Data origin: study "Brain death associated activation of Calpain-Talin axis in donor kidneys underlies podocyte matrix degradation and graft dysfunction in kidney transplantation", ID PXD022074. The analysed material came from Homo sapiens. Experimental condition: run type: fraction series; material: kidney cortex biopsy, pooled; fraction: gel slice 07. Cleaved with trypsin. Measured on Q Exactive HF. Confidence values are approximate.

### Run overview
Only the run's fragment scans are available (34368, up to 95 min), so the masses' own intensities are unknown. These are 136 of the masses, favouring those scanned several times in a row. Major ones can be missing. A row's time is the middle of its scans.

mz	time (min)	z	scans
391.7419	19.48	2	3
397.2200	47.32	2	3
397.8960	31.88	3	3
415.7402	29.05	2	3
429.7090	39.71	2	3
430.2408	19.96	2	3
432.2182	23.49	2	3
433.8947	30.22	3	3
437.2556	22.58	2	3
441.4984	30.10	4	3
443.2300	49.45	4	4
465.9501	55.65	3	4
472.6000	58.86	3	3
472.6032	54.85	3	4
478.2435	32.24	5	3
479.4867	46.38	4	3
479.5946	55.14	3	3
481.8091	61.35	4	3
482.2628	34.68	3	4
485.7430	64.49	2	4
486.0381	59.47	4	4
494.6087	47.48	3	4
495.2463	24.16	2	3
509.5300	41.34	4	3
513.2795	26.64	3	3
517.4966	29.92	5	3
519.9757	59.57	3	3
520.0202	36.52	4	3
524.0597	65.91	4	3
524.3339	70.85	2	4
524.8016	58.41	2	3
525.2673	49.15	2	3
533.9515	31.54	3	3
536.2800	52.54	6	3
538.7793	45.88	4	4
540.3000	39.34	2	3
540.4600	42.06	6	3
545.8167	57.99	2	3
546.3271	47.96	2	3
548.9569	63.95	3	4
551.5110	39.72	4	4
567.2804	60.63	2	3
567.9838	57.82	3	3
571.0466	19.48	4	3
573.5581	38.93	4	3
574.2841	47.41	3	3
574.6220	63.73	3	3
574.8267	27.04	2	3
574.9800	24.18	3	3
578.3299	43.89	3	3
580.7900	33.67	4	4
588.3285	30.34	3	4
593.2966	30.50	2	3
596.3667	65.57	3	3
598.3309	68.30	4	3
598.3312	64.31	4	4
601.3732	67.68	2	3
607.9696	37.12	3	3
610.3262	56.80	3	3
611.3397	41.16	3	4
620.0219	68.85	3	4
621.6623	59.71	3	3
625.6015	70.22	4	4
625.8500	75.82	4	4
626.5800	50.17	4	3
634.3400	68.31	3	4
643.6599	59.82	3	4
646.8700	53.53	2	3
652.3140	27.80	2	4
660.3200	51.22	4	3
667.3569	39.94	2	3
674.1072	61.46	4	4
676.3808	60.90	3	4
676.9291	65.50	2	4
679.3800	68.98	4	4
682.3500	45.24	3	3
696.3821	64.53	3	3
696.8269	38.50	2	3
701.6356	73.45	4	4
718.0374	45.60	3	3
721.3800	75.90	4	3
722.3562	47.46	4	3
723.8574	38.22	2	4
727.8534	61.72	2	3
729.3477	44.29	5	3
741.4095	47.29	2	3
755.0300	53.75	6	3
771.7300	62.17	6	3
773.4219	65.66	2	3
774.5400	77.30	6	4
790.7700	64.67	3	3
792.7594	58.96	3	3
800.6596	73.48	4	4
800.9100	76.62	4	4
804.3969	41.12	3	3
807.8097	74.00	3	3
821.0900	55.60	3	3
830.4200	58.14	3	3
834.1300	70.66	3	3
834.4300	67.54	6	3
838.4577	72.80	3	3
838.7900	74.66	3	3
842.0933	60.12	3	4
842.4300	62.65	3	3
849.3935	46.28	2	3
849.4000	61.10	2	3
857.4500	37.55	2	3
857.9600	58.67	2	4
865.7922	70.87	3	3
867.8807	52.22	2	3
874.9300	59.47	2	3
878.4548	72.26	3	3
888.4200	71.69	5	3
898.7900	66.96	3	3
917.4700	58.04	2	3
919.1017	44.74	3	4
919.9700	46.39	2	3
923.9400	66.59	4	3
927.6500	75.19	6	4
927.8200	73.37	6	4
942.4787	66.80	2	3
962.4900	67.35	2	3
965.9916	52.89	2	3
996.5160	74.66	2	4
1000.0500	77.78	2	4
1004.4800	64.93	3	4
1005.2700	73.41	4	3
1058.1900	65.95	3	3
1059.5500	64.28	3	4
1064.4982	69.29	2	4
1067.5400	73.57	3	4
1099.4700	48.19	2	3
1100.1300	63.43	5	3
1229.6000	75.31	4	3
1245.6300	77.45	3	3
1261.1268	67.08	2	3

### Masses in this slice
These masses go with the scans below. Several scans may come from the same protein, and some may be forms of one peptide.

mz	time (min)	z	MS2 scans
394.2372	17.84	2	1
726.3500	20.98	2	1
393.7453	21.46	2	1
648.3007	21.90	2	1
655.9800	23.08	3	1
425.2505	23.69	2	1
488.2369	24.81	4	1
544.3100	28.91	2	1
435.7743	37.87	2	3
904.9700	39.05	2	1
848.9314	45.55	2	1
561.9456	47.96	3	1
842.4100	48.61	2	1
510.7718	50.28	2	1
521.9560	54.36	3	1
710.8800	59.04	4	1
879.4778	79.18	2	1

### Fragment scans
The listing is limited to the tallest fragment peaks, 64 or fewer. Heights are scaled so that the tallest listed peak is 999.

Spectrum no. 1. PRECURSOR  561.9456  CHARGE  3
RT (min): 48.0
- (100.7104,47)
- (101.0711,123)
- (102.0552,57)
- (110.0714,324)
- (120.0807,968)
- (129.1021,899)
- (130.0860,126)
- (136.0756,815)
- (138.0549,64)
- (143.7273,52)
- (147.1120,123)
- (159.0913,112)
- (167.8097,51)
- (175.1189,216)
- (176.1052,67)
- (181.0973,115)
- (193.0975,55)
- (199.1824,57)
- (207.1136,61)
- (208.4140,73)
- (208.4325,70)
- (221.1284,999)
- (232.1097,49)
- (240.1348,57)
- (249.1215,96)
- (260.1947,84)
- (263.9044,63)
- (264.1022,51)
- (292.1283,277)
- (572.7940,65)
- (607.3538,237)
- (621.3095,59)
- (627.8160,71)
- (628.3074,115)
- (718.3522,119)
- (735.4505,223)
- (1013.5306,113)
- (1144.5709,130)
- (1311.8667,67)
Ion assignments:
175.1189,y1
607.3538,y5
735.4505,y6
1013.5306,y8
1144.5709,y9
572.7940,y9(2+)
718.3522,y11(2+)
249.1215,b2
627.8160,y10-H2O(2+)
628.3074,y10-NH3(2+)
221.1284,a2
292.1283,internal-YQ
101.0711,Q immonium
120.0807,F immonium
136.0756,Y immonium
Putative IDs:
1. TFYQMYDKGLVYR [99%]

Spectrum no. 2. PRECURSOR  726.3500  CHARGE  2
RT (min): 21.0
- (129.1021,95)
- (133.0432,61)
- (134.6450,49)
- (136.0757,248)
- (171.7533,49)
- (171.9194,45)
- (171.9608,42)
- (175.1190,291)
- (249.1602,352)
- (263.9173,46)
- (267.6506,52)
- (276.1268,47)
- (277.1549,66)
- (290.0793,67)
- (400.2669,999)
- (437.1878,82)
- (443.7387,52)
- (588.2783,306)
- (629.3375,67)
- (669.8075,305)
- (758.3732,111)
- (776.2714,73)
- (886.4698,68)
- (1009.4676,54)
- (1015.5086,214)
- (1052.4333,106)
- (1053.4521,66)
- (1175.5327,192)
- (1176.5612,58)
Ion assignments:
175.1190,y1
400.2669,y3
629.3375,y5
758.3732,y6
886.4698,y7
443.7387,y7(2+)
1015.5086,y8
1175.5327,y9
588.2783,y9(2+)
669.8075,y10(2+)
277.1549,b2
437.1878,b3
1052.4333,b8
249.1602,a2
290.0793,internal-C(cam)E
133.0432,C(cam) immonium
136.0757,Y immonium
Putative IDs:
1. LYC(cam)EKENDPKR [99%]

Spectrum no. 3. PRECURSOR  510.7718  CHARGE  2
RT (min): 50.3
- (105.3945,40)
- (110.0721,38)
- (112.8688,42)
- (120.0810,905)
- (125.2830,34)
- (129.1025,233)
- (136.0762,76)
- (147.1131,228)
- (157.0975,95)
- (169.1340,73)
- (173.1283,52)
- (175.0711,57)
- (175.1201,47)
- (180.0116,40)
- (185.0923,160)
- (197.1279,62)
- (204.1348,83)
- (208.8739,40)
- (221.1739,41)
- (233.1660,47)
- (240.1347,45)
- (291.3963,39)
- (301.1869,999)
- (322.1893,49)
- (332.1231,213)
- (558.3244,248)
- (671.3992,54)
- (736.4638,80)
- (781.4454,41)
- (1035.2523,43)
Ion assignments:
147.1131,y1
204.1348,y2
301.1869,y3
558.3244,y6
671.3992,y7
129.1025,y1-H2O
332.1231,b3-H2O
175.0711,a2
120.0810,F immonium
Putative IDs:
1. DSFLGSIPGK [99%]

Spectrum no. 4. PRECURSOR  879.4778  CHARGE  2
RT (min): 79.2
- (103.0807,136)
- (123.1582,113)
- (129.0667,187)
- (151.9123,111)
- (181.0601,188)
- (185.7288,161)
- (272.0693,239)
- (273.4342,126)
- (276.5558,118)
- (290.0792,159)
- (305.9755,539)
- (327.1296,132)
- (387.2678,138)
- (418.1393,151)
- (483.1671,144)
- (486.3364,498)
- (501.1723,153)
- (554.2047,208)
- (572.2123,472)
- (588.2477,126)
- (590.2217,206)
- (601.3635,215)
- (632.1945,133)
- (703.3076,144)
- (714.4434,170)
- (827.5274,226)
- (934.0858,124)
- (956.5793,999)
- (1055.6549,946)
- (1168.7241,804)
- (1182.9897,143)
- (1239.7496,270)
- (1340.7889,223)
Ion assignments:
387.2678,y3
486.3364,y4
601.3635,y5
714.4434,y6
827.5274,y7
956.5793,y8
1055.6549,y9
1168.7241,y10
1239.7496,y11
1340.7889,y12
290.0792,b2
418.1393,b3
590.2217,b5
703.3076,b6
272.0693,b2-H2O
501.1723,b4-H2O
572.2123,b5-H2O
Putative IDs:
1. (ac)-SC(cam)QTALVEILDVIVR [90%]

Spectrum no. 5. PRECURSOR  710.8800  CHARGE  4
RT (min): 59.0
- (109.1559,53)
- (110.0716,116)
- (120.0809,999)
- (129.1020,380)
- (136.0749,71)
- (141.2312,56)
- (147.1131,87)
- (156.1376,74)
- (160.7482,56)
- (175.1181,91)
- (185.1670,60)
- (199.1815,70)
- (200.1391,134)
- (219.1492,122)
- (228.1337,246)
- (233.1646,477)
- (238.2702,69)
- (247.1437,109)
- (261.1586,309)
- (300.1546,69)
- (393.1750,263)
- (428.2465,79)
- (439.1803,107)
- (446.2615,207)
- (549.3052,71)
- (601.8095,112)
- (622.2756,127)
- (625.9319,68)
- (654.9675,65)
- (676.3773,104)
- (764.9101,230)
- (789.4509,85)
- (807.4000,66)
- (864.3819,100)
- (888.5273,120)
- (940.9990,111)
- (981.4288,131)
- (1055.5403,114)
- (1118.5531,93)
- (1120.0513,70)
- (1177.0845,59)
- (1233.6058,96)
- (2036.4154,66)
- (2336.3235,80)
Ion assignments:
147.1131,y1
446.2615,y4
676.3773,y6
789.4509,y7
888.5273,y8
940.9990,y16(2+)
1055.5403,y19(2+)
1120.0513,y20(2+)
261.1586,b2
129.1020,y1-H2O
428.2465,y4-H2O
233.1646,a2
200.1391,internal-IN-CO
228.1337,internal-IN
300.1546,internal-LEG
120.0809,F immonium
136.0749,Y immonium
Putative IDs:
1. FLINLEGGDIREESSYKVIVMPTTK at M+1 [85%]
2. FLIN(deam)LEGGDIREESSYKVIVMPTTK [5%]
The 1 Da shift has two readings: isotope or deamidation.

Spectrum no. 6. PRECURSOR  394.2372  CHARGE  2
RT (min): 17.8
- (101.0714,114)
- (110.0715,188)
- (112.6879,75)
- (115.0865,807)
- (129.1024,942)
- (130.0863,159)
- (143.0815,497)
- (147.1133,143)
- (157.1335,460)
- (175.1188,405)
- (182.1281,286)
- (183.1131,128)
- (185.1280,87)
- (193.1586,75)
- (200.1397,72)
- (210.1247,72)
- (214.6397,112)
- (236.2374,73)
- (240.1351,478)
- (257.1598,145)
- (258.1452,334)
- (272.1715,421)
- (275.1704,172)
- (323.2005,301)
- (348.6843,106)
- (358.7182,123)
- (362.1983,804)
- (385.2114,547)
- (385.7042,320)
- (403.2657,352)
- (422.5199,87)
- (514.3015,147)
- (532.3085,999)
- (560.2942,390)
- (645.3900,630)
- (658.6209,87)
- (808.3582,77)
Ion assignments:
147.1133,y1
275.1704,y2
403.2657,y3
532.3085,y4
645.3900,y5
323.2005,y5(2+)
358.7182,y6(2+)
143.0815,b2
385.2114,b4
257.1598,b5(2+)
129.1024,y1-H2O
130.0863,y1-NH3
258.1452,y2-NH3
514.3015,y4-H2O
115.0865,a2
157.1335,internal-AI-CO
185.1280,internal-AI
101.0714,Q immonium
Putative IDs:
1. AAIEKQK [99%]

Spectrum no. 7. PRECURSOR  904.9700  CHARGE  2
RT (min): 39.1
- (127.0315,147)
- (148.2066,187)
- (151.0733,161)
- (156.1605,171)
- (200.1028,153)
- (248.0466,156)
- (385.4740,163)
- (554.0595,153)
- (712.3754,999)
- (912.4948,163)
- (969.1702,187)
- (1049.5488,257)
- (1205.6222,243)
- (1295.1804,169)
Ion assignments:
712.3754,y7
912.4948,y9
1049.5488,y10
1205.6222,y12
200.1028,b2
Putative IDs:
1. AQFSVAGVHTVPGSPQAR [90%]

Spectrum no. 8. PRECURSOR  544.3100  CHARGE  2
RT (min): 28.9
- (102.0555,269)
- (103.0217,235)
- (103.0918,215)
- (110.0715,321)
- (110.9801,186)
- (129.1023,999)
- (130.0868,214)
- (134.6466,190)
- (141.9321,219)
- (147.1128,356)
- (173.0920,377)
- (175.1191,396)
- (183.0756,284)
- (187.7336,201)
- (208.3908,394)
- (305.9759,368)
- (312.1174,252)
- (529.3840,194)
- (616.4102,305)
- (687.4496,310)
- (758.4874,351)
Ion assignments:
175.1191,y1
529.3840,y4
616.4102,y5
687.4496,y6
758.4874,y7
183.0756,b2-H2O
312.1174,b3-H2O
102.0555,a1
173.0920,a2
Putative IDs:
1. EAEAASIKIR [99%]

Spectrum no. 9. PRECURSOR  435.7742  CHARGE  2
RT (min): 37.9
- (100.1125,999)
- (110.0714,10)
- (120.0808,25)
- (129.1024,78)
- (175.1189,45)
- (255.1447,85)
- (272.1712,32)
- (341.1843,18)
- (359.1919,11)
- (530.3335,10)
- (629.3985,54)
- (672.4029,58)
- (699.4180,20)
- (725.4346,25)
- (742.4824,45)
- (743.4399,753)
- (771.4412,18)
Ion assignments:
175.1189,y1
530.3335,y4
629.3985,y5
Putative IDs:
1. LQVLELR [85%]

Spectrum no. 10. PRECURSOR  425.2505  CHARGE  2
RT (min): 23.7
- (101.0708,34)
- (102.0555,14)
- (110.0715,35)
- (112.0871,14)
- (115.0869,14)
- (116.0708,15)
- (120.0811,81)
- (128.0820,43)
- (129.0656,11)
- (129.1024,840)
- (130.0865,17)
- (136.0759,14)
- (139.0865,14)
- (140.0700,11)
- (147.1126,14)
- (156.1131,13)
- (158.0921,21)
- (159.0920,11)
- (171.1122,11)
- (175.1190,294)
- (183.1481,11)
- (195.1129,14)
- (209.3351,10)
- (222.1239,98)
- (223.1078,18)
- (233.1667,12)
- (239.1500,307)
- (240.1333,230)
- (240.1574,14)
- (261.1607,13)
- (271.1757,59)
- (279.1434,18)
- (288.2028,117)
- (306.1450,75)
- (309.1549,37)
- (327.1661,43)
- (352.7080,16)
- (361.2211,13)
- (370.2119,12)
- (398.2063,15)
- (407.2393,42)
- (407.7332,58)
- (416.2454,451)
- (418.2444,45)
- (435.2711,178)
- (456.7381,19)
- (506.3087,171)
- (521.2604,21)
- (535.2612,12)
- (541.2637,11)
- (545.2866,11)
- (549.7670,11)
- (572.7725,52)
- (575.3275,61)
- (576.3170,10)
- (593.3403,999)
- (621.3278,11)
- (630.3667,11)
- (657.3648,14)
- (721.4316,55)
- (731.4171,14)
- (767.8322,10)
Ion assignments:
175.1190,y1
288.2028,y2
435.2711,y3
506.3087,y4
593.3403,y5
721.4316,y6
361.2211,y6(2+)
158.0921,y1-NH3
271.1757,y2-NH3
418.2444,y3-NH3
575.3275,y5-H2O
576.3170,y5-NH3
352.7080,y6-NH3(2+)
239.1500,b2-H2O
240.1333,b2-NH3
327.1661,b3-NH3
398.2063,b4-NH3
657.3648,b6-H2O
101.0708,a1
416.2454,prec-H2O(2+)
233.1667,internal-FI-CO
261.1607,internal-FI
306.1450,internal-SAF
112.0871,R-NH3 immonium
120.0811,F immonium
Putative IDs:
1. QKSAFIR [99%]

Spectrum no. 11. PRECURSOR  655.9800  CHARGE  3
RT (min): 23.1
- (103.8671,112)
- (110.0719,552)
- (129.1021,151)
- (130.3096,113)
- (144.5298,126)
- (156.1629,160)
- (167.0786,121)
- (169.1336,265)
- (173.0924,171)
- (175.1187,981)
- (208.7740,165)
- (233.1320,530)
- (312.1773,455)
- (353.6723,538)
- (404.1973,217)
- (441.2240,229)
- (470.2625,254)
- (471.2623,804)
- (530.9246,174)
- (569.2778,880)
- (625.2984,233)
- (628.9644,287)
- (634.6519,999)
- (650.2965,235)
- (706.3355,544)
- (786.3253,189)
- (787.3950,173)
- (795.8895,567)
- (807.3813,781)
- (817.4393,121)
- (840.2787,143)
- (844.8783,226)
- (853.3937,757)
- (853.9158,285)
Ion assignments:
175.1187,y1
312.1773,y2
441.2240,y3
569.2778,y4
706.3355,y5
353.6723,y5(2+)
807.3813,y6
404.1973,y6(2+)
795.8895,y12(2+)
530.9246,y12(3+)
233.1320,a2
650.2965,prec-NH3(3+)
110.0719,H immonium
Putative IDs:
1. M(ox)IDERQQELTHQEHR [99%]

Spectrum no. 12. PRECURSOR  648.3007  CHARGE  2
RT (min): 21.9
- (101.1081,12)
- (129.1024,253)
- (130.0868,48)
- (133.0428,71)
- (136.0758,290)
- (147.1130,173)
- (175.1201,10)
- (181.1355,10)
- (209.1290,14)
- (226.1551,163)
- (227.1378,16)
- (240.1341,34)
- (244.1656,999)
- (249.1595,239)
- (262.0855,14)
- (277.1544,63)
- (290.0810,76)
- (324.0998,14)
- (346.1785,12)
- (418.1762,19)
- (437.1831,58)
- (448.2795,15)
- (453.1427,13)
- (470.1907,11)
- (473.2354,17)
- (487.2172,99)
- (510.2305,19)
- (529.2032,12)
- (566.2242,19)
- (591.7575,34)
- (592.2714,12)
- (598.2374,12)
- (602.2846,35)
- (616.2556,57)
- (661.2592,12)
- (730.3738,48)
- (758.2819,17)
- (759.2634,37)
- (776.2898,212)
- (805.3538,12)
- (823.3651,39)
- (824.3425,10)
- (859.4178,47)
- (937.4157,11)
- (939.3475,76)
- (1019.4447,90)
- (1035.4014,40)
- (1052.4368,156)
Relative to scan 2, this peptide measures about 156.10 Da lighter. The peaks in common include scan 2's b2, b3 and b8. Shifted by that mass: that scan's y3 to 244.1656 (y2 here), y5 to 473.2354 (y4 here), y6 to 602.2846 (y5 here), y7 to 730.3738 (y6 here), y8 to 859.4178 (y7 here).
Ion assignments:
147.1130,y1
244.1656,y2
473.2354,y4
602.2846,y5
730.3738,y6
859.4178,y7
1019.4447,y8
510.2305,y8(2+)
591.7575,y9(2+)
277.1544,b2
437.1831,b3
566.2242,b4
823.3651,b6
937.4157,b7
1052.4368,b8
129.1024,y1-H2O
130.0868,y1-NH3
226.1551,y2-H2O
227.1378,y2-NH3
805.3538,b6-H2O
1035.4014,b8-NH3
249.1595,a2
262.0855,internal-C(cam)E-CO
290.0810,internal-C(cam)E
324.0998,internal-YC(cam)
418.1762,internal-C(cam)EK
453.1427,internal-YC(cam)E
487.2172,internal-KEND
101.1081,K immonium
133.0428,C(cam) immonium
136.0758,Y immonium
Putative IDs:
1. LYC(cam)EKENDPK [99%]

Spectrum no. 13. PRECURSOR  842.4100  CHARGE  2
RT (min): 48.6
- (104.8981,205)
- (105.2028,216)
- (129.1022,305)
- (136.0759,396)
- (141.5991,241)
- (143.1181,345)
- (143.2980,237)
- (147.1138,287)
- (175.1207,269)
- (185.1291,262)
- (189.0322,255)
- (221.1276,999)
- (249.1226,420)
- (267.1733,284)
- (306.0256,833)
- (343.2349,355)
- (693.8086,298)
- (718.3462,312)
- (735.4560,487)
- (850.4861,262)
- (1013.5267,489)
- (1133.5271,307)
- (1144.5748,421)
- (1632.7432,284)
The same neutral mass as scan 1, at another charge. Shared peaks include that scan's b2, y1, y6, y8, y9 and y11(2+).
Ion assignments:
175.1207,y1
735.4560,y6
850.4861,y7
1013.5267,y8
1144.5748,y9
718.3462,y11(2+)
249.1226,b2
221.1276,a2
136.0759,Y immonium
Putative IDs:
1. TFYQMYDKGLVYR [99%]

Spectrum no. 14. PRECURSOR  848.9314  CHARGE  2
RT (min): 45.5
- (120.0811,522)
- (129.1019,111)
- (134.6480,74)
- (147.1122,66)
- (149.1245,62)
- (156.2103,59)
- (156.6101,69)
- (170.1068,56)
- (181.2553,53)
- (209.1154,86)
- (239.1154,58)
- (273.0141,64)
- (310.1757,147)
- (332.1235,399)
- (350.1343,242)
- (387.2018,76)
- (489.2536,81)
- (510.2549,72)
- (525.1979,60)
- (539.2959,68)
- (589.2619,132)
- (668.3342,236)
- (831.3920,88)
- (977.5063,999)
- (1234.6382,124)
Against scan 3, the neutral mass is about 676.32 Da heavier. Shared peaks include scan 3's y1. Shifted by that mass: that scan's y3 to 977.5063 (y9 here), y6 to 1234.6382 (y12 here).
Ion assignments:
147.1122,y1
310.1757,y2
510.2549,y4
977.5063,y9
489.2536,y9(2+)
1234.6382,y12
350.1343,b3
129.1019,y1-H2O
332.1235,b3-H2O
589.2619,b6-H2O
539.2959,internal-PGKNAA
120.0811,F immonium
Putative IDs:
1. DSFLGSIPGKNAAEYK [90%]

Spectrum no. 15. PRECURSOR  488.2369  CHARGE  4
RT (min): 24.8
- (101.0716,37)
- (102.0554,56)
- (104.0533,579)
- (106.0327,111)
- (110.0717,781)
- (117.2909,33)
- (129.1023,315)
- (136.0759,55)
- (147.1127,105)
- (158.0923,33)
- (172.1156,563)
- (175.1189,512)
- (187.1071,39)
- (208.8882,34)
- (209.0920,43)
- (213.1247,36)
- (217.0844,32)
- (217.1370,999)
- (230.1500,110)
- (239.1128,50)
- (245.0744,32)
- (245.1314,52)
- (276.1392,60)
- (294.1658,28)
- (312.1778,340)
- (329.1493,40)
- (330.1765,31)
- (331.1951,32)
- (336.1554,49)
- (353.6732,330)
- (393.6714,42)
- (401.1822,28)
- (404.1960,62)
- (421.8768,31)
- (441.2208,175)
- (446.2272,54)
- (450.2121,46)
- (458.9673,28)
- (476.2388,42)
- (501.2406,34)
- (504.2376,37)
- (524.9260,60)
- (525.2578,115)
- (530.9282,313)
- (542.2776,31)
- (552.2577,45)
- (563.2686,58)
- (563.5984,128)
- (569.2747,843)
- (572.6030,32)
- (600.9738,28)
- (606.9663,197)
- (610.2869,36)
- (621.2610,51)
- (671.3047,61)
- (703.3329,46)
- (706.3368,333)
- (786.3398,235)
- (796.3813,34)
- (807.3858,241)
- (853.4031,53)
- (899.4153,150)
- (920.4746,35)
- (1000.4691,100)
Relative to scan 11, the neutral mass is about 16.00 Da lighter. The peaks in common include scan 11's y2, y3, y4, y5, y5(2+), y6, y6(2+) and y12(3+).
Ion assignments:
175.1189,y1
312.1778,y2
441.2208,y3
569.2747,y4
706.3368,y5
353.6732,y5(2+)
807.3858,y6
404.1960,y6(2+)
920.4746,y7
525.2578,y8(2+)
530.9282,y12(3+)
853.4031,y13(2+)
606.9663,y14(3+)
245.1314,b2
158.0923,y1-NH3
294.1658,y2-H2O
552.2577,y4-NH3
276.1392,y4-H2O(2+)
563.2686,b9-H2O(2+)
217.1370,a2
239.1128,internal-TH
245.0744,internal-DE
101.0716,Q immonium
102.0554,E immonium
104.0533,M immonium
110.0717,H immonium
Putative IDs:
1. MIDERQQELTHQEHR [99%]

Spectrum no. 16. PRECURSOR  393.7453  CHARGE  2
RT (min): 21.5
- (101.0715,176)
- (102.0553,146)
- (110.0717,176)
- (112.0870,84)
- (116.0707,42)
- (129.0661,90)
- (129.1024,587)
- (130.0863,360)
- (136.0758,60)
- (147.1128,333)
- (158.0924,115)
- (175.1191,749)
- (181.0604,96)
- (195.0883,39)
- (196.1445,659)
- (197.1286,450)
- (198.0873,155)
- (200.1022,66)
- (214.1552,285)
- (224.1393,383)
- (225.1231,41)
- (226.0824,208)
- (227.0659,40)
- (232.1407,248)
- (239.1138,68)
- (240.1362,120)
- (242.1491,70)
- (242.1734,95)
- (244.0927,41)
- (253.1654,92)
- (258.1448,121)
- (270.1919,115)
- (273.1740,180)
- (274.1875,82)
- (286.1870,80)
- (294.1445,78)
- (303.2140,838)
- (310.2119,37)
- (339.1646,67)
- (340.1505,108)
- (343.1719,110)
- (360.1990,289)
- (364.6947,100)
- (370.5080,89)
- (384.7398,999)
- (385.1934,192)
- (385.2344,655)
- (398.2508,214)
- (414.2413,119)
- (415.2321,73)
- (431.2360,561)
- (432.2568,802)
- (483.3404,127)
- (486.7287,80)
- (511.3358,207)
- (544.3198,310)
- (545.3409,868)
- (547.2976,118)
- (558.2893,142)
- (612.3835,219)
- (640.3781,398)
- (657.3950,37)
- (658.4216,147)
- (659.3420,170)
Ion assignments:
147.1128,y1
545.3409,y4
273.1740,y4(2+)
658.4216,y5
129.0661,b2
242.1491,b3
398.2508,b4
511.3358,b5
640.3781,b6
129.1024,y1-H2O
130.0863,y1-NH3
258.1448,y2-H2O
224.1393,b3-H2O
101.0715,a2
214.1552,a3
483.3404,a5
612.3835,a6
384.7398,prec-H2O(2+)
385.2344,prec-NH3(2+)
102.0553,E immonium
112.0870,R-NH3 immonium
Putative IDs:
1. GAIRIEK [95%]

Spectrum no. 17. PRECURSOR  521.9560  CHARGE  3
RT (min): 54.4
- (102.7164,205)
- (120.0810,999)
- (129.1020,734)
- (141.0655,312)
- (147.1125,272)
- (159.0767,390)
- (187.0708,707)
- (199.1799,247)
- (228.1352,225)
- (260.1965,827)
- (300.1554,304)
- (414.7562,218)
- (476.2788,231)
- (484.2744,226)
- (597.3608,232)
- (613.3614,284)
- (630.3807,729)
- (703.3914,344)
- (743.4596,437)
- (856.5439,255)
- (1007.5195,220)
Ion assignments:
147.1125,y1
260.1965,y2
476.2788,y4
703.3914,y6
159.0767,b2
129.1020,y1-H2O
141.0655,b2-H2O
228.1352,internal-IN
120.0810,F immonium
Putative IDs:
1. ASKQWFINITDIK [90%]

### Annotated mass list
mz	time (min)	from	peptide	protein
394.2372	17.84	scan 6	AAIEKQK	IARS2
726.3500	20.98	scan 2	LYC(cam)EKENDPKR	IARS2
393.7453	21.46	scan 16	GAIRIEK	IGF1R
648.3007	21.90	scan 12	LYC(cam)EKENDPK	IARS2
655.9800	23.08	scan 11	M(ox)IDERQQELTHQEHR	VCL
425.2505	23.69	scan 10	QKSAFIR	IARS2
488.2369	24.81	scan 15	MIDERQQELTHQEHR	VCL
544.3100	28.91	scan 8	EAEAASIKIR	VCL
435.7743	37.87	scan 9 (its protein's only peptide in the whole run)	LQVLELR	PRAMEF22 (rests on one peptide)
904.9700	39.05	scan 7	AQFSVAGVHTVPGSPQAR	TNS1
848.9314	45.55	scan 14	DSFLGSIPGKNAAEYK	IARS2
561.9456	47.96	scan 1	TFYQMYDKGLVYR	IARS2
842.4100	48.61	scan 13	TFYQMYDKGLVYR	IARS2
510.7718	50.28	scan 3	DSFLGSIPGK	IARS2
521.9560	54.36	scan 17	ASKQWFINITDIK	IARS2
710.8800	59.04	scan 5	FLINLEGGDIREESSYKVIVMPTTK at M+1	IARS2
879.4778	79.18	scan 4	(ac)-SC(cam)QTALVEILDVIVR	IARS2

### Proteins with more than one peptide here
- Scans 1, 2, 3, 4, 5, 6, 10, 12, 13, 14 and 17: 10 peptides of Isoleucine--tRNA ligase, mitochondrial (IARS2, Q9NSE4). These scans cover residues 190-201, 226-238, 477-489, 806-816, 818-832, 887-902 and 960-984 of its 1012 residues.
- Scans 8, 11 and 15: 2 peptides of Vinculin (VCL, P18206). These scans cover residues 174-188 and 1108-1117 of its 1134 residues.